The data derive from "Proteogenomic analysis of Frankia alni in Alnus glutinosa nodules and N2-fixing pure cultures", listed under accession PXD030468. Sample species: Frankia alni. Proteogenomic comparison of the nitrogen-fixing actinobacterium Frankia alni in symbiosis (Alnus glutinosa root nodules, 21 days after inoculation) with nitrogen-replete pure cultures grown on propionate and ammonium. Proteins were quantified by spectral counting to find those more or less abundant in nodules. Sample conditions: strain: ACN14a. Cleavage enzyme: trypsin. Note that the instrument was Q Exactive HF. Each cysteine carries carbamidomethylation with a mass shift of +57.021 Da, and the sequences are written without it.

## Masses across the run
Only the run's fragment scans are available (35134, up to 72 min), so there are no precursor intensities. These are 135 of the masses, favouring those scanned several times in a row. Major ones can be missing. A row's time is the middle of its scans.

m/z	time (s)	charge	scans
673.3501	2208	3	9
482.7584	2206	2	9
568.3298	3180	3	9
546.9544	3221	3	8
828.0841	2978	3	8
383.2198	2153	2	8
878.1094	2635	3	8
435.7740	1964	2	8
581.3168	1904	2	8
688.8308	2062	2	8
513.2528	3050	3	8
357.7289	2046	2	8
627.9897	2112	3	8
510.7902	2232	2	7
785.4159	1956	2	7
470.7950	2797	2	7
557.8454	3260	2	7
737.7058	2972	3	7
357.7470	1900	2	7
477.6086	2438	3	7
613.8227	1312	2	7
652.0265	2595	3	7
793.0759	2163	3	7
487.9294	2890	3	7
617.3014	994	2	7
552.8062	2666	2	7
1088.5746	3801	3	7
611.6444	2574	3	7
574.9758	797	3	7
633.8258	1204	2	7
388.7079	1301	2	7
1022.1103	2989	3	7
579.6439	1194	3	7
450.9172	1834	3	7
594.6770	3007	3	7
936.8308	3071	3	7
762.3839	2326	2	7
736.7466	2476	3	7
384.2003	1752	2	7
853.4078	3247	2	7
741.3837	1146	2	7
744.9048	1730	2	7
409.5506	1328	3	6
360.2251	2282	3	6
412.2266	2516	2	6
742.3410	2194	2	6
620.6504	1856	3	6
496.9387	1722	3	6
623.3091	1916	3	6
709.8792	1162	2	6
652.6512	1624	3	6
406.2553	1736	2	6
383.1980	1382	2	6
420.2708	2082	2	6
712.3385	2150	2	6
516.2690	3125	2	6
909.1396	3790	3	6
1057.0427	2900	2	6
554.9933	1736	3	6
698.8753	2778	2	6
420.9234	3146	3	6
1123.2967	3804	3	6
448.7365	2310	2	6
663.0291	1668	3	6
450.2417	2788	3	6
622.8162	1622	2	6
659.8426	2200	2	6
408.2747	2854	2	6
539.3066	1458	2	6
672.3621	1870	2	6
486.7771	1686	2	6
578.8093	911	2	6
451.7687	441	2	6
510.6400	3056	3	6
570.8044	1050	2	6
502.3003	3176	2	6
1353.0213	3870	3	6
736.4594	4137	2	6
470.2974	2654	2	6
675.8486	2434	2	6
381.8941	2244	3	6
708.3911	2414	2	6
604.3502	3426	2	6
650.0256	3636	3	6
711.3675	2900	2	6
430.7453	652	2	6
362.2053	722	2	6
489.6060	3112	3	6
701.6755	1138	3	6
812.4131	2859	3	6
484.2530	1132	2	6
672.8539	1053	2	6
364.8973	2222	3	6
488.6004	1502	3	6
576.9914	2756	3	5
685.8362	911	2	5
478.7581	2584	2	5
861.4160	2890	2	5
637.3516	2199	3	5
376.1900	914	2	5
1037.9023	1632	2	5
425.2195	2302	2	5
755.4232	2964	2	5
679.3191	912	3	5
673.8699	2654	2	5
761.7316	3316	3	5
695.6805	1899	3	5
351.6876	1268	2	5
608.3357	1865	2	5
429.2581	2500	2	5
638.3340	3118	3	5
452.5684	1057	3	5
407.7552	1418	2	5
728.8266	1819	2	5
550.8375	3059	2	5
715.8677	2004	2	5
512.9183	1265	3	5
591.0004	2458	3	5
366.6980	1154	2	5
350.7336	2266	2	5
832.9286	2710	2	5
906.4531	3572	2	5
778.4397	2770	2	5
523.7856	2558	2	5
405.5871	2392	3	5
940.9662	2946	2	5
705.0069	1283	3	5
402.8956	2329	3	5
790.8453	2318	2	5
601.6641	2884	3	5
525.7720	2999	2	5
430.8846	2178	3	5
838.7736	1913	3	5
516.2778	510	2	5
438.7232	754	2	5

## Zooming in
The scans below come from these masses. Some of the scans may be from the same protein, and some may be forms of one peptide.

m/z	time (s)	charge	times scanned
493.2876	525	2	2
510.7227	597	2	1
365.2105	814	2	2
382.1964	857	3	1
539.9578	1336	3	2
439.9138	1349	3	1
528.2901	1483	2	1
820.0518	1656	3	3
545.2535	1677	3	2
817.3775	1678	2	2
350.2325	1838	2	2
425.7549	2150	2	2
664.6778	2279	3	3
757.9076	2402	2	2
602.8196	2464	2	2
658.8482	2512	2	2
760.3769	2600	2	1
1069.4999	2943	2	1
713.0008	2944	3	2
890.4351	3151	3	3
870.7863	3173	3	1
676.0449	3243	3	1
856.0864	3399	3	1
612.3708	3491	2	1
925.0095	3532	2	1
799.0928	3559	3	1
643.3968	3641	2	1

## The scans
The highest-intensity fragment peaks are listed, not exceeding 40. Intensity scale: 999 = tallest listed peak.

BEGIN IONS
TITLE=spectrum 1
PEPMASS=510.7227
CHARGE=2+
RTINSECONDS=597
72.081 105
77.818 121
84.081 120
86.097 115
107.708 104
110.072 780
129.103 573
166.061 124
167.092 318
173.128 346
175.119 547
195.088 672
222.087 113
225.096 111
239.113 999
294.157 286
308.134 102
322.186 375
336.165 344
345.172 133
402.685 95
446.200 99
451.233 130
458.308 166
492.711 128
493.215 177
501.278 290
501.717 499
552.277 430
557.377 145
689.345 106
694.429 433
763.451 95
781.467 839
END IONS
Top candidate: ESDHTEFR
Probability: 99%
Protein: MPN domain-containing protein (FRAAL1498, Q0RQM0)
Fragment assignments: 110.07 [imm H], 175.12 [y1], 322.19 [y2], 336.17 [y5-18^2+], 345.17 [y5^2+], 402.69 [y6^2+], 446.20 [y7^2+], 451.23 [y3], 501.72 [precursor-18^2+], 552.28 [y4], 689.35 [y5]

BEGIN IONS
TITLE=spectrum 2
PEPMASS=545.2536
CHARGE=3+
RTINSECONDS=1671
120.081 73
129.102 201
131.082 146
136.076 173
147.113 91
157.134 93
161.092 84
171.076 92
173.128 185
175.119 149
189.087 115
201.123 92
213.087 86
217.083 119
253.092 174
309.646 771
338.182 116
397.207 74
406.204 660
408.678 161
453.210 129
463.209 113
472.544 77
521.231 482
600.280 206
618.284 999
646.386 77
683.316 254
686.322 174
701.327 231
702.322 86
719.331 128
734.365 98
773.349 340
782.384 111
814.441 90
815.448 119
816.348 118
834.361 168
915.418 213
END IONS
Top candidate: TVHDFTVDTPDGSSR
Probability: 99%
Protein: Glutathione peroxidase (btuE, Q0RPU4)
Fragment assignments: 120.08 [imm F], 173.13 [a2], 175.12 [y1], 189.09 [DT-28 internal], 201.12 [b2], 213.09 [PD internal], 217.08 [DT internal], 253.09 [HD internal], 309.65 [y6^2+], 338.18 [b3], 406.20 [y4], 408.68 [y8-18^2+], 453.21 [b4], 521.23 [y5], 600.28 [b5], 618.28 [y6], 683.32 [b6-18], 701.33 [b6], 719.33 [y7], 782.38 [b7-18], 816.35 [y8-18], 834.36 [y8], 915.42 [b8]

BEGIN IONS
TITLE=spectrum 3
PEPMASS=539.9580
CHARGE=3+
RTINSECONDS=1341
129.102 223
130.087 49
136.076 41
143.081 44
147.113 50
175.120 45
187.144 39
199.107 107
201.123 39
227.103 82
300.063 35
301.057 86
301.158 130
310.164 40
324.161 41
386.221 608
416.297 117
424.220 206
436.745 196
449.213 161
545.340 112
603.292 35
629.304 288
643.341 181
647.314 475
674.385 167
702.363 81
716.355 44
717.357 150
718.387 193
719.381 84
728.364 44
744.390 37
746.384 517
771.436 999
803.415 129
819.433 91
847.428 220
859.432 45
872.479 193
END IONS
Top candidate: RYEPTVTPEEIRK
Probability: 99%
Protein: Glutathione peroxidase (btuE, Q0RPU4)
Fragment assignments: 129.10 [y1-18], 130.09 [y1-17], 136.08 [imm Y], 147.11 [y1], 199.11 [PT internal], 201.12 [TV internal], 227.10 [EP internal], 324.16 [b5^2+], 386.22 [y6^2+], 416.30 [y3], 424.22 [b7^2+], 436.75 [y7^2+], 449.21 [b3], 545.34 [y4], 629.30 [b5-18], 647.31 [b5], 674.39 [y5], 718.39 [a6], 728.36 [b6-18], 746.38 [b6], 771.44 [y6], 819.43 [a7], 847.43 [b7], 872.48 [y7]

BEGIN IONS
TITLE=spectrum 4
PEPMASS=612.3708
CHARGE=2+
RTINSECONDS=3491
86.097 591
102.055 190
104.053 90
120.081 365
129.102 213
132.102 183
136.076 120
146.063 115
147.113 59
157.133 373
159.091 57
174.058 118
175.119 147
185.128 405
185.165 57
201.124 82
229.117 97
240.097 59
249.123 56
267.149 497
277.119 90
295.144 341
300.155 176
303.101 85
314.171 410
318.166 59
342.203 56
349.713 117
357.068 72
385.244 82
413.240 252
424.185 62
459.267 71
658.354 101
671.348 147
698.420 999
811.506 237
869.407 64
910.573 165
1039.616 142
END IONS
Top candidate: ALEVIPLEALR
Probability: 99%
Protein: DUF2237 domain-containing protein (FRAAL3804, Q0RJ66)
Fragment assignments: 86.10 [imm L/I], 102.06 [imm E], 157.13 [a2], 175.12 [y1], 185.13 [b2], 201.12 [EV-28 internal], 229.12 [EV internal], 314.17 [b3], 342.20 [LEV internal], 349.71 [y6^2+], 385.24 [a4], 413.24 [b4], 698.42 [y6], 811.51 [y7], 910.57 [y8], 1039.62 [y9]

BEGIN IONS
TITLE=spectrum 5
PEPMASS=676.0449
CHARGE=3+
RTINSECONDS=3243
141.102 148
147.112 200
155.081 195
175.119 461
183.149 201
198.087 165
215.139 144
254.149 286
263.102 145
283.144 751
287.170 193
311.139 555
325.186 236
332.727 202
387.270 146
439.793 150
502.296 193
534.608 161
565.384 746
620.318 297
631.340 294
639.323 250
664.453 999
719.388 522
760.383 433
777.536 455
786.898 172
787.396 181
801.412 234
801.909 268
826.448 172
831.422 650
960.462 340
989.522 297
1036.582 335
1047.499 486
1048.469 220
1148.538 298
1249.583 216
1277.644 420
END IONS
Top candidate: RIPVVVLTTSEAEEDVLR
Probability: 99%
Protein: Transcriptional regulatory protein (FRAAL0653, Q0RSX7)
Fragment assignments: 175.12 [y1], 215.14 [LT internal], 332.73 [b6^2+], 387.27 [y3], 439.79 [b8^2+], 502.30 [y4], 565.38 [b5], 631.34 [y5], 664.45 [b6], 760.38 [y6], 777.54 [b7], 831.42 [y7], 960.46 [y8], 1047.50 [y9], 1148.54 [y10], 1249.58 [y11]

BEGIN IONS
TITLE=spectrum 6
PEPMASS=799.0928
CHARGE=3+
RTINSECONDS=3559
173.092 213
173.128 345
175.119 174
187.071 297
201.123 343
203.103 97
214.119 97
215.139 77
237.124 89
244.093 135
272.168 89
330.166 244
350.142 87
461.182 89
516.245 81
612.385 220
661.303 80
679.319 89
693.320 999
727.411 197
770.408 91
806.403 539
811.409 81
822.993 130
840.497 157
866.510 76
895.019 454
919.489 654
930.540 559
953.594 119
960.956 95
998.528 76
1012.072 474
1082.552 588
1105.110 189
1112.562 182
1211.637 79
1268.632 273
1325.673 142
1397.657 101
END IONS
Top candidate: GEGEYAGSPRPDLILLDLNLPR
Probability: 99%
Protein: Transcriptional regulatory protein (FRAAL0653, Q0RSX7)
Fragment assignments: 175.12 [y1], 187.07 [b2], 244.09 [b3], 612.39 [y5], 727.41 [y6], 822.99 [y14^2+], 840.50 [y7], 866.51 [y15^2+], 895.02 [y16^2+], 930.54 [y17^2+], 1012.07 [y18^2+], 1105.11 [y20^2+]

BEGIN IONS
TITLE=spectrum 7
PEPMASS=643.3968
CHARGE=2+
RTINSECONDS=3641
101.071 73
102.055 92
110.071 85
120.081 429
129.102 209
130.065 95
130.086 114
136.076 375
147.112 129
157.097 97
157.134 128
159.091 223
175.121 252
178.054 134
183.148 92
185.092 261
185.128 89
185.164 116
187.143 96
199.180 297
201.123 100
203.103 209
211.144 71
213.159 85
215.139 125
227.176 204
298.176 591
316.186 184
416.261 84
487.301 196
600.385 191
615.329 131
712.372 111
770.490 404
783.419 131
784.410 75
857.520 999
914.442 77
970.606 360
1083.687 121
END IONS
Top candidate: TTLLSGLIAAAVR
Probability: 99%
Protein: Phenylalanine--tRNA ligase beta subunit (pheT, Q0RFA4)
Fragment assignments: 157.13 [IA-28 internal], 175.12 [y1], 185.09 [b2-18], 185.13 [IA internal], 187.14 [TL-28 internal], 199.18 [LL-28 internal], 201.12 [LS internal], 203.10 [b2], 215.14 [TL internal], 227.18 [LL internal], 298.18 [b3-18], 316.19 [b3], 416.26 [y4], 487.30 [y5], 600.39 [y6], 770.49 [y8], 857.52 [y9], 970.61 [y10], 1083.69 [y11]

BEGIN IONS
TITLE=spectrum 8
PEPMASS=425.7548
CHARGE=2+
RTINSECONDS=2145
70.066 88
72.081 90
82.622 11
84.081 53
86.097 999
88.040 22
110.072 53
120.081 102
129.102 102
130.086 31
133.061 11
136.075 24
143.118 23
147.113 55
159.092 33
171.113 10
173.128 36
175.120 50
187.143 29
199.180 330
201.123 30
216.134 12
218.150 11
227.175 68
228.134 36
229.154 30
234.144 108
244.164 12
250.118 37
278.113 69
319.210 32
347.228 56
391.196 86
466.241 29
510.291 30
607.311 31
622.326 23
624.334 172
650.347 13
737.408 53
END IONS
Top candidate: LLNYLSK
Probability: 99%
Protein: Small ribosomal subunit protein uS15 (rpsO, Q0RDT0)
Fragment assignments: 84.08 [imm K-17], 86.10 [imm L/I], 129.10 [y1-18], 130.09 [y1-17], 136.08 [imm Y], 147.11 [y1], 173.13 [LS-28 internal], 199.18 [a2], 201.12 [LS internal], 216.13 [y2-18], 227.18 [b2], 228.13 [LN internal], 234.14 [y2], 250.12 [NY-28 internal], 278.11 [NY internal], 347.23 [y3], 391.20 [LNY internal], 510.29 [y4], 607.31 [y5-17], 624.33 [y5]

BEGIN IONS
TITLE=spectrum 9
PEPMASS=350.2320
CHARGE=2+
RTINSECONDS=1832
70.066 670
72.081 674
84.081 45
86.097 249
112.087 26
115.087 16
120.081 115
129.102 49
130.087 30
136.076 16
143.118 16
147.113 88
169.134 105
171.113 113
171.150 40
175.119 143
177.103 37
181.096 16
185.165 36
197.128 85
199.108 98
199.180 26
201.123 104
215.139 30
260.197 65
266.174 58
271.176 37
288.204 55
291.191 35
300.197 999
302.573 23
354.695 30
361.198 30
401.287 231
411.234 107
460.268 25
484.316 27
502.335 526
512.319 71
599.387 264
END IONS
Top candidate: unassigned

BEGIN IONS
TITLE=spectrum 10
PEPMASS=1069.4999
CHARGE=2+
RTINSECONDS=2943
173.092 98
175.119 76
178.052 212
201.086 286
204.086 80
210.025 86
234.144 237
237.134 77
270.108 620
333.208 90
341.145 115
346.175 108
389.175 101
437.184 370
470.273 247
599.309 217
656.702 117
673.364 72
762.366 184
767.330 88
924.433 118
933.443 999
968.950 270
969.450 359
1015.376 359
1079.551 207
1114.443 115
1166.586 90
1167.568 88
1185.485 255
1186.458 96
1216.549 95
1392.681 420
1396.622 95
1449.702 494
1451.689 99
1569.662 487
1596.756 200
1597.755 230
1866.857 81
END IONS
Top candidate: AEAPGDFGPESGFLYEHVSK isolated at M+1
Probability: 99%
Protein: Glutathione peroxidase (btuE, Q0RPU4)
Fragment assignments: 173.09 [a2], 201.09 [b2], 234.14 [y2], 237.13 [HV internal], 270.11 [PGD internal], 333.21 [y3], 341.15 [APGD internal], 470.27 [y4], 599.31 [y5], 762.37 [y6], 924.43 [y17-18^2+], 933.44 [y17^2+], 968.95 [y18^2+], 969.45 [y18^2+ 13C], 1079.55 [y9], 1166.59 [y10], 1392.68 [y12], 1449.70 [y13], 1596.76 [y14], 1597.76 [y14 13C]

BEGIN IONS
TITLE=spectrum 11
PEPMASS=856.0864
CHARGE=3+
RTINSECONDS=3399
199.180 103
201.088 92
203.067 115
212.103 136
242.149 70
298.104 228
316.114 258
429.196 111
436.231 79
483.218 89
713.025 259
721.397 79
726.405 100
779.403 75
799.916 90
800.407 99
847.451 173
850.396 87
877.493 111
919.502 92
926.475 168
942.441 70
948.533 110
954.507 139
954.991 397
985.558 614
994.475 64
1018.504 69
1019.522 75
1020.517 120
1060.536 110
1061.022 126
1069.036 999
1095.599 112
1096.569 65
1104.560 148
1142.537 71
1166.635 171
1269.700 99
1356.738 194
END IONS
Top candidate: GTAEGNEDVLEDAVAFAGVSKYPAR
Probability: 90%
Protein: NifU-like protein putative role in Fe-S cluster formation (FRAAL4558, Q0RH34)
Fragment assignments: 212.10 [b3-18], 721.40 [y6], 847.45 [y16^2+], 877.49 [y8], 948.53 [y9], 954.51 [y18^2+], 1095.60 [y10], 1104.56 [y21^2+], 1166.64 [y11]

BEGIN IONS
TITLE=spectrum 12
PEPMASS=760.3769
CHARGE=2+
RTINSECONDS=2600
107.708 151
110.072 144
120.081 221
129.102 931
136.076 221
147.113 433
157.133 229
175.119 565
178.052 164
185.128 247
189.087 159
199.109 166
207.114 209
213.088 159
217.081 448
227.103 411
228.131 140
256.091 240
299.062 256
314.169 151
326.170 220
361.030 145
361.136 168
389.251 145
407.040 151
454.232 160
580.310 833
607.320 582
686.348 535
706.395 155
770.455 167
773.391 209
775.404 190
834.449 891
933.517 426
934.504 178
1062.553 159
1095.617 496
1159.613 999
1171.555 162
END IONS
Top candidate: DTGSPEVQVAM[Oxidation]LTR
Probability: 99%
Protein: Small ribosomal subunit protein uS15 (rpsO, Q0RDT0)
Fragment assignments: 175.12 [y1], 189.09 [a2], 199.11 [PE-28 internal], 217.08 [b2], 227.10 [PE internal], 256.09 [b3-18], 326.17 [PEV internal], 361.14 [b4], 389.25 [y3], 454.23 [PEVQ internal], 580.31 [y10^2+], 607.32 [y5], 706.40 [y6], 770.46 [y7-64], 834.45 [y7], 933.52 [y8], 1062.55 [y9], 1095.62 [y10-64], 1159.61 [y10]

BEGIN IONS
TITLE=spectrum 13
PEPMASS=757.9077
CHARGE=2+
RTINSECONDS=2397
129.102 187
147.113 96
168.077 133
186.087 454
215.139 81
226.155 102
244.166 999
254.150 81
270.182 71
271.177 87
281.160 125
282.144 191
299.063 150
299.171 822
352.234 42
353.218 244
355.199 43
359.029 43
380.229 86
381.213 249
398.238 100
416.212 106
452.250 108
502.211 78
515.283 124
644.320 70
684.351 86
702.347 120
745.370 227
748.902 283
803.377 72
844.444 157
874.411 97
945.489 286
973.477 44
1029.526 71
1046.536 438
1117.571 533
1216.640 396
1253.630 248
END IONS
Top candidate: none found

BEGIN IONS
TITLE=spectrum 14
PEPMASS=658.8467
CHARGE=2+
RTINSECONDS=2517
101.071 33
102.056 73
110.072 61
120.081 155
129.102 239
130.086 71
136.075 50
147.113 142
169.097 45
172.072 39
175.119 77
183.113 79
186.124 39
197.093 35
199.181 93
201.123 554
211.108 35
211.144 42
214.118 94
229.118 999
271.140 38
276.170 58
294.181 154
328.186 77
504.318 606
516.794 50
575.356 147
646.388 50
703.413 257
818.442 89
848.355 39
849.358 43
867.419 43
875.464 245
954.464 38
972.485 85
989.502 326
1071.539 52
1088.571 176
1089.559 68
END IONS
Top candidate: VEVNGDGAAPLFK
Probability: 99%
Protein: Glutathione peroxidase (btuE, Q0RPU4)
Fragment assignments: 102.06 [imm E], 120.08 [imm F], 129.10 [y1-18], 130.09 [y1-17], 147.11 [y1], 169.10 [AP internal], 172.07 [NG internal], 186.12 [VN-28 internal], 201.12 [a2], 211.11 [b2-18], 211.14 [PL internal], 214.12 [VN internal], 229.12 [b2], 271.14 [VNG internal], 276.17 [y2-18], 294.18 [y2], 328.19 [b3], 504.32 [y4], 575.36 [y5], 646.39 [y6], 703.41 [y7], 818.44 [y8], 875.46 [y9], 972.49 [y10-17], 989.50 [y10], 1071.54 [y11-17], 1088.57 [y11]

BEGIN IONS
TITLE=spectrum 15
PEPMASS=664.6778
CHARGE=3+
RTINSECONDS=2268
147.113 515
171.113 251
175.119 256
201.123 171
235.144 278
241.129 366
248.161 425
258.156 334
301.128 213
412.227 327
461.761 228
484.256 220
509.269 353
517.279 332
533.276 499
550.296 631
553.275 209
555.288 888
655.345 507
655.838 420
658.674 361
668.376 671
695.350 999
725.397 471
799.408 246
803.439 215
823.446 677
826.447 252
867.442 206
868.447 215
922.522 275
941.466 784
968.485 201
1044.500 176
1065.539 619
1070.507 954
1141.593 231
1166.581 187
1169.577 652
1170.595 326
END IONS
Top candidate: TRPEAIGTDEVKWNFTK
Probability: 99%
Protein: Glutathione peroxidase (btuE, Q0RPU4)
Fragment assignments: 147.11 [y1], 171.11 [IG internal], 241.13 [b2-17], 248.16 [y2], 258.16 [b2], 301.13 [WN internal], 412.23 [y6^2+], 461.76 [y7^2+], 484.26 [b4], 509.27 [y4], 517.28 [y8-18^2+], 555.29 [b5], 658.67 [precursor-18^3+], 668.38 [b6], 695.35 [y5], 725.40 [b7], 799.41 [b14^2+], 823.45 [y6], 826.45 [b8], 922.52 [y7], 941.47 [b9], 1070.51 [b10], 1166.58 [y9], 1169.58 [b11]

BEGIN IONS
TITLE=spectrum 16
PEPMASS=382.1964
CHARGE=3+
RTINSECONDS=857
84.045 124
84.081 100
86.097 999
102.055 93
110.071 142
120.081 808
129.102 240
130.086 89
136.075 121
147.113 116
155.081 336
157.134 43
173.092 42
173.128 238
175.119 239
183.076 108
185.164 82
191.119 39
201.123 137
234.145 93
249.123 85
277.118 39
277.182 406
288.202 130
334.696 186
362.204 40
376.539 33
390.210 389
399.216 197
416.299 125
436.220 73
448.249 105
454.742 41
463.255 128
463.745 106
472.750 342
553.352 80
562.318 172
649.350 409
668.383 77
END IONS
Top candidate: EAFEDHKLR
Probability: 99%
Protein: Transcriptional regulatory protein (FRAAL0653, Q0RSX7)
Fragment assignments: 84.05 [imm E-18], 84.08 [imm K-17], 86.10 [imm L/I], 102.06 [a1], 110.07 [imm H], 120.08 [imm F], 173.09 [a2], 175.12 [y1], 183.08 [b2-18], 249.12 [FE-28 internal], 277.12 [FE internal], 277.18 [y4^2+], 288.20 [y2], 334.70 [y5^2+], 390.21 [y6-18^2+], 399.22 [y6^2+], 416.30 [y3], 463.75 [y7-18^2+], 472.75 [y7^2+], 553.35 [y4], 668.38 [y5]

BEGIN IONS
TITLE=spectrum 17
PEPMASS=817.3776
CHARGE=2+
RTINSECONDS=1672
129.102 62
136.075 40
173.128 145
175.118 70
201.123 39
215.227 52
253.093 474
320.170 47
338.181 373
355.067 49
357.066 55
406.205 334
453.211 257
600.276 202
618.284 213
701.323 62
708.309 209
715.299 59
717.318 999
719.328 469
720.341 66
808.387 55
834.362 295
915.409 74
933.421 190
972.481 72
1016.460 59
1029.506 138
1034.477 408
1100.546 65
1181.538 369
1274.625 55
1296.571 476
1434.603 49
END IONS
The same neutral mass as scan 2, in a different charge state and at about the same time. Recurring here: that scan's b5, b6, b8, y1, y4, y6, y7 and y8.
Top candidate: TVHDFTVDTPDGSSR
Probability: 99%
Protein: Glutathione peroxidase (btuE, Q0RPU4)
Fragment assignments: 173.13 [a2], 175.12 [y1], 201.12 [b2], 253.09 [HD internal], 320.17 [b3-18], 338.18 [b3], 406.21 [y4], 453.21 [b4], 600.28 [b5], 618.28 [y6], 701.32 [b6], 708.31 [y13-18^2+], 717.32 [y13^2+], 719.33 [y7], 834.36 [y8], 915.41 [b8], 933.42 [y9], 1016.46 [b9], 1034.48 [y10], 1181.54 [y11], 1296.57 [y12]

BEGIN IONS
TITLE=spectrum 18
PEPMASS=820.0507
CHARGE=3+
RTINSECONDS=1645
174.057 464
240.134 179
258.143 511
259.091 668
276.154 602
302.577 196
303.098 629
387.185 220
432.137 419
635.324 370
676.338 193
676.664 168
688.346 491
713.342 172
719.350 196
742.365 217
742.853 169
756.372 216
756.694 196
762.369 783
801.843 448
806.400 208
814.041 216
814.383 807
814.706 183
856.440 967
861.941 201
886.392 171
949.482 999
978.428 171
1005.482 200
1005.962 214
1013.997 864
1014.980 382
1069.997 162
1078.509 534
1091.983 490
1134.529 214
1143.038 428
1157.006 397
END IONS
Top candidate: none found

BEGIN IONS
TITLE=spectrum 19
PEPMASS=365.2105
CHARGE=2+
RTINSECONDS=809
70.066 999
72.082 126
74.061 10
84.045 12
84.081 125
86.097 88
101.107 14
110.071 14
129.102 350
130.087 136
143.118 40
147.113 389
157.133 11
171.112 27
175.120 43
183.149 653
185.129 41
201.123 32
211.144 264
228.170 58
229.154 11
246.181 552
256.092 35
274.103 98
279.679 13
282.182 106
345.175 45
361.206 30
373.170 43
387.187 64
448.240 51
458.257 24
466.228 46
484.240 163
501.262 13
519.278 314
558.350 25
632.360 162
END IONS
Top candidate: PLASDVK
Probability: 99%
Protein: Small ribosomal subunit protein uS15 (rpsO, Q0RDT0)
Fragment assignments: 70.07 [imm P], 72.08 [imm V], 84.08 [imm K-17], 86.10 [imm L/I], 101.11 [imm K], 129.10 [y1-18], 130.09 [y1-17], 147.11 [y1], 157.13 [LA-28 internal], 183.15 [a2], 185.13 [LA internal], 211.14 [b2], 228.17 [y2-18], 229.15 [y2-17], 246.18 [y2], 256.09 [ASD-18 internal], 274.10 [ASD internal], 282.18 [b3], 361.21 [y3], 373.17 [ASDV internal], 387.19 [LASD internal], 448.24 [y4], 466.23 [b5-18], 484.24 [b5], 501.26 [y5-18], 519.28 [y5], 632.36 [y6]

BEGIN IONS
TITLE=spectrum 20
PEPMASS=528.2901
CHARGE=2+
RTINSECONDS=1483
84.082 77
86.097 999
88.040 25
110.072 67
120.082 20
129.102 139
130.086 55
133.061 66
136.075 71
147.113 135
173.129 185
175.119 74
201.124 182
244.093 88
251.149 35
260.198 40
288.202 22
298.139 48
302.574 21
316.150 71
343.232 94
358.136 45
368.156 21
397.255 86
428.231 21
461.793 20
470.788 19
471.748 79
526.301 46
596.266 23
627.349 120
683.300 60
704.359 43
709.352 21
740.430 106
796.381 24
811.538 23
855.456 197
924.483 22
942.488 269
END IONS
Top candidate: ISDLTEHLK
Probability: 99%
Protein: Small ribosomal subunit protein uS15 (rpsO, Q0RDT0)
Fragment assignments: 84.08 [imm K-17], 86.10 [imm L/I], 88.04 [imm D], 110.07 [imm H], 129.10 [y1-18], 130.09 [y1-17], 147.11 [y1], 173.13 [a2], 201.12 [b2], 251.15 [HL internal], 260.20 [y2], 298.14 [b3-18], 316.15 [b3], 368.16 [TEH internal], 397.26 [y3], 428.23 [y7^2+], 471.75 [y8^2+], 526.30 [y4], 627.35 [y5], 740.43 [y6], 796.38 [b7], 855.46 [y7], 924.48 [y8-18], 942.49 [y8]

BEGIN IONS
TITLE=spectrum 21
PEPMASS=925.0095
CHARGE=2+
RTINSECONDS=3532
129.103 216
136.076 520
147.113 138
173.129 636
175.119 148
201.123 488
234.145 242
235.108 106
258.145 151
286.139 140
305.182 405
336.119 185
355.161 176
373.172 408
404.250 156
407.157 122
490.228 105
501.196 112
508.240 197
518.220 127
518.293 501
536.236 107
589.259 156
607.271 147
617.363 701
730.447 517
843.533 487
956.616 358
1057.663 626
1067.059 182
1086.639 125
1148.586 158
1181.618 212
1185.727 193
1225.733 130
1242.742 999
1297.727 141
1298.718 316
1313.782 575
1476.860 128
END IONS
Top candidate: SLGDYAGQTLLIVNVASK
Probability: 99%
Protein: Glutathione peroxidase (btuE, Q0RPU4)
Fragment assignments: 129.10 [y1-18], 136.08 [imm Y], 147.11 [y1], 173.13 [a2], 201.12 [b2], 234.15 [y2], 235.11 [YA internal], 258.15 [b3], 286.14 [LGD internal], 305.18 [y3], 336.12 [GDY internal], 355.16 [b4-18], 373.17 [b4], 404.25 [y4], 407.16 [GDYA internal], 508.24 [a5], 518.22 [b5-18], 518.29 [y5], 536.24 [b5], 589.26 [b6-18], 607.27 [b6], 617.36 [y6], 730.45 [y7], 843.53 [y8], 956.62 [y9], 1057.66 [y10], 1185.73 [y11], 1242.74 [y12], 1313.78 [y13]

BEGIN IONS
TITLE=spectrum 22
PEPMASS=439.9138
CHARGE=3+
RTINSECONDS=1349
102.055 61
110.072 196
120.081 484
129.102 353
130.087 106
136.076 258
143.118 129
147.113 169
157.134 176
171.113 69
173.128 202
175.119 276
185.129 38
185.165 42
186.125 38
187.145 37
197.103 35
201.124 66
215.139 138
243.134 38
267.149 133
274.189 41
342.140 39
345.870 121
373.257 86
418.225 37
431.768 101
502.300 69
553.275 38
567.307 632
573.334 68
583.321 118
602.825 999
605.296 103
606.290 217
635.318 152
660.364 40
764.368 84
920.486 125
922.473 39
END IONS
Top candidate: LAGRPYSAEVVR
Probability: 99%
Protein: Phenylalanine--tRNA ligase beta subunit (pheT, Q0RFA4)
Fragment assignments: 102.06 [imm E], 136.08 [imm Y], 157.13 [a2], 175.12 [y1], 185.13 [b2], 274.19 [y2], 373.26 [y3], 502.30 [y4], 567.31 [y10^2+], 573.33 [y5], 602.83 [y11^2+], 660.36 [y6], 920.49 [y8]

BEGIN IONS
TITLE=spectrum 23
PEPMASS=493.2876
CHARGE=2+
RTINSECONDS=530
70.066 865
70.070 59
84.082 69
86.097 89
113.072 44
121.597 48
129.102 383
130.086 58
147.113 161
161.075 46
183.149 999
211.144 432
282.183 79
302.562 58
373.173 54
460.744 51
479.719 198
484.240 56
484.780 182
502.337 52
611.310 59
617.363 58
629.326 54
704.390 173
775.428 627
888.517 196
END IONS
Compared with scan 19, this peptide measures about 256.15 Da heavier. The peaks in common include that scan's b2, b3, b5 and y1. Moved by the same mass: that scan's y2 to 502.34 (y4 here), y3 to 617.36 (y5 here), y4 to 704.39 (y6 here), y5 to 775.43 (y7 here), y6 to 888.52 (y8 here).
Top candidate: PLASDVKQK
Probability: 99%
Protein: Small ribosomal subunit protein uS15 (rpsO, Q0RDT0)
Fragment assignments: 70.07 [imm P], 84.08 [imm K-17], 86.10 [imm L/I], 129.10 [y1-18], 130.09 [y1-17], 147.11 [y1], 183.15 [a2], 211.14 [b2], 282.18 [b3], 373.17 [ASDV internal], 484.24 [b5], 484.78 [precursor-17^2+], 502.34 [y4], 617.36 [y5], 704.39 [y6], 775.43 [y7], 888.52 [y8]

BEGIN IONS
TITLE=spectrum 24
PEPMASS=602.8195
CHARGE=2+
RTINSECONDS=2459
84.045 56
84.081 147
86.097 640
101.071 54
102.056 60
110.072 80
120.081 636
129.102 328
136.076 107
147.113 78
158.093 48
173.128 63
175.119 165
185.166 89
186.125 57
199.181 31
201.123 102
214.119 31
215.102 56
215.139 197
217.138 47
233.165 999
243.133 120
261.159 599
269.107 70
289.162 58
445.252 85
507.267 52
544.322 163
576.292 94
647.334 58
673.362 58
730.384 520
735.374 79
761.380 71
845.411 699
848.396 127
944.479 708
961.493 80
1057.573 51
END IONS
Top candidate: FLVDGEGNVVR
Probability: 99%
Protein: Glutathione peroxidase (btuE, Q0RPU4)
Fragment assignments: 84.05 [imm E-18], 86.10 [imm L/I], 102.06 [imm E], 120.08 [imm F], 158.09 [y1-17], 175.12 [y1], 186.13 [NV-28 internal], 214.12 [NV internal], 215.10 [VD internal], 233.17 [a2], 261.16 [b2], 544.32 [y5], 673.36 [y6], 730.38 [y7], 845.41 [y8], 944.48 [y9]

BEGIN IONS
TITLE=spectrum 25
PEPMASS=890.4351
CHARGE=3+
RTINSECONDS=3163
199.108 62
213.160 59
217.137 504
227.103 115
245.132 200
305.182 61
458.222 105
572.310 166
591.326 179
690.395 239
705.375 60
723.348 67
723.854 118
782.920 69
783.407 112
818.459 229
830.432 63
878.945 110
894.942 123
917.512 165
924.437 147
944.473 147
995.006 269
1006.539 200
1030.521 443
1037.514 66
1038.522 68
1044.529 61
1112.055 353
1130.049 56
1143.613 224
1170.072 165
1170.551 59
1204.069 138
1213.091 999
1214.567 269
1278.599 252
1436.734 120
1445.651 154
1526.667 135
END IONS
Top candidate: IMSDYATVERDTGSPEVQVAMLTR
Probability: 99%
Protein: Small ribosomal subunit protein uS15 (rpsO, Q0RDT0)
Fragment assignments: 199.11 [PE-28 internal], 217.14 [a2], 227.10 [PE internal], 245.13 [b2], 572.31 [y10^2+], 591.33 [y5], 690.40 [y6], 818.46 [y7], 830.43 [y15^2+], 894.94 [y16^2+], 917.51 [y8], 944.47 [y17^2+], 995.01 [y18^2+], 1030.52 [y19^2+], 1112.06 [y20^2+], 1143.61 [y10], 1204.07 [y22-18^2+], 1213.09 [y22^2+], 1278.60 [y23^2+], 1526.67 [b14]

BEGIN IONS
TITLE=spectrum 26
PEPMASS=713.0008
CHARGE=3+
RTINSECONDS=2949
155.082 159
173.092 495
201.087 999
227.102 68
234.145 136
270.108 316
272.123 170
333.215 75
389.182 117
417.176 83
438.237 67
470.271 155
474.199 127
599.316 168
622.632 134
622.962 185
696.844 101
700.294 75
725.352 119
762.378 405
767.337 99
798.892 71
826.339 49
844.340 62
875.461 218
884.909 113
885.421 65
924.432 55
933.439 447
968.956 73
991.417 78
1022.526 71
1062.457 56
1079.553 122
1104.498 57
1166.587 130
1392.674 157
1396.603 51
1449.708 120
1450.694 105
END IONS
Top candidate: AEAPGDFGPESGFLYEHVSK
Probability: 99%
Protein: Glutathione peroxidase (btuE, Q0RPU4)
Fragment assignments: 155.08 [PG internal], 173.09 [a2], 201.09 [b2], 227.10 [PE internal], 234.15 [y2], 270.11 [PGD internal], 272.12 [b3], 333.22 [y3], 417.18 [PGDF internal], 438.24 [y7^2+], 470.27 [y4], 474.20 [PGDFG internal], 599.32 [y5], 622.63 [y17^3+], 622.96 [y17^3+ 13C], 696.84 [y12^2+], 725.35 [y13^2+], 762.38 [y6], 798.89 [y14^2+], 875.46 [y7], 884.91 [y16^2+], 924.43 [y17-18^2+], 933.44 [y17^2+], 968.96 [y18^2+], 1022.53 [y8], 1079.55 [y9], 1166.59 [y10], 1392.67 [y12], 1449.71 [y13]

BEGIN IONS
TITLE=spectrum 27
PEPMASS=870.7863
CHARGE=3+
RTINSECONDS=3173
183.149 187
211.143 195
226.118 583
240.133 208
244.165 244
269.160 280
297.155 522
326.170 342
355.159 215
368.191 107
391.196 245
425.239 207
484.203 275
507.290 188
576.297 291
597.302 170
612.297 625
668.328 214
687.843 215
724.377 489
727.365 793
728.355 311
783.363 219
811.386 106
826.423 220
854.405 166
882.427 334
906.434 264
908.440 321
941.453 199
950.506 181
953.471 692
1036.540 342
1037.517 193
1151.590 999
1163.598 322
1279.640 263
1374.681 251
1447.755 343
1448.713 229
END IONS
Top candidate: AVDPAAGASAAAPLPAGAPLDVPEQEKP
Probability: 90%
Protein: NifU-like protein putative role in Fe-S cluster formation (FRAAL4558, Q0RH34)
Fragment assignments: 183.15 [PL-28 internal], 211.14 [PL internal], 226.12 [PAG internal], 240.13 [PAA internal], 244.17 [y2], 297.16 [PAAG internal], 326.17 [PLD internal], 355.16 [PEQ internal], 368.19 [PAAGA internal], 425.24 [PLDV internal], 484.20 [PEQE internal], 507.29 [PLPAGA internal], 576.30 [y10^2+], 612.30 [y5-18], 724.38 [y14^2+], 727.37 [y6], 811.39 [b10], 826.42 [y7], 882.43 [b11], 941.45 [y8], 953.47 [b12], 1036.54 [y9-18], 1037.52 [y9-17], 1151.59 [y10], 1163.60 [b14], 1279.64 [y12], 1447.76 [y14]

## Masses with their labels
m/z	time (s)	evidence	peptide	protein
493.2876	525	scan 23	PLASDVKQK	rpsO
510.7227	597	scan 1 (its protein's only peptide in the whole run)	ESDHTEFR	MPN domain-containing protein (Q0RQM0) (rests on one peptide)
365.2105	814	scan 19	PLASDVK	rpsO
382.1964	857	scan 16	EAFEDHKLR	Transcriptional regulatory protein (Q0RSX7)
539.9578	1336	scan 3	RYEPTVTPEEIRK	btuE
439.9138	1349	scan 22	LAGRPYSAEVVR	pheT
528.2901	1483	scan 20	ISDLTEHLK	rpsO
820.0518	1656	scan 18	unassigned	-
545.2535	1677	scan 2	TVHDFTVDTPDGSSR	btuE
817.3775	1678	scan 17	TVHDFTVDTPDGSSR	btuE
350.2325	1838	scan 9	unassigned	-
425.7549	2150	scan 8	LLNYLSK	rpsO
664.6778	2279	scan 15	TRPEAIGTDEVKWNFTK	btuE
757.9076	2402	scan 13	unassigned	-
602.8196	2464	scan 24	FLVDGEGNVVR	btuE
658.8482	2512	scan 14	VEVNGDGAAPLFK	btuE
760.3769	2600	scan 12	DTGSPEVQVAM[Oxidation]LTR	rpsO
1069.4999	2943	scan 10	AEAPGDFGPESGFLYEHVSK isolated at M+1	btuE
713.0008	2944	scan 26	AEAPGDFGPESGFLYEHVSK	btuE
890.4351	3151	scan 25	IMSDYATVERDTGSPEVQVAMLTR	rpsO
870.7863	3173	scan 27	AVDPAAGASAAAPLPAGAPLDVPEQEKP	NifU-like protein putative role in Fe-S cluster formation (Q0RH34)
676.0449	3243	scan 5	RIPVVVLTTSEAEEDVLR	Transcriptional regulatory protein (Q0RSX7)
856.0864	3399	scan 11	GTAEGNEDVLEDAVAFAGVSKYPAR	NifU-like protein putative role in Fe-S cluster formation (Q0RH34)
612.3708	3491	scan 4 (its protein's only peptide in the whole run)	ALEVIPLEALR	DUF2237 domain-containing protein (Q0RJ66) (rests on one peptide)
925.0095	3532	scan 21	SLGDYAGQTLLIVNVASK	btuE
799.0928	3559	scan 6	GEGEYAGSPRPDLILLDLNLPR	Transcriptional regulatory protein (Q0RSX7)
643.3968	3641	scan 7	TTLLSGLIAAAVR	pheT

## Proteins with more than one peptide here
- Scans 2, 3, 10, 14, 15, 17, 21, 24 and 26: 7 peptides of Glutathione peroxidase (btuE, Q0RPU4). These scans cover residues 2-34, 95-107 and 111-171 of its 178 residues.
- Scans 5, 6 and 16: 3 peptides of Transcriptional regulatory protein (FRAAL0653, Q0RSX7). These scans cover residues 25-33, 51-72 and 90-107 of its 146 residues.
- Scans 7 and 22: 2 peptides of Phenylalanine--tRNA ligase beta subunit (pheT, Q0RFA4). These scans cover residues 453-464 and 598-610 of its 871 residues.
- Scans 8, 12, 19, 20, 23 and 25: 6 peptides of Small ribosomal subunit protein uS15 (rpsO, Q0RDT0). These scans cover residues 2-34, 36-44 and 66-72 of its 89 residues.
- Scans 11 and 27: 2 peptides of NifU-like protein putative role in Fe-S cluster formation (FRAAL4558, Q0RH34). These scans cover residues 95-119 and 137-164 of its 164 residues.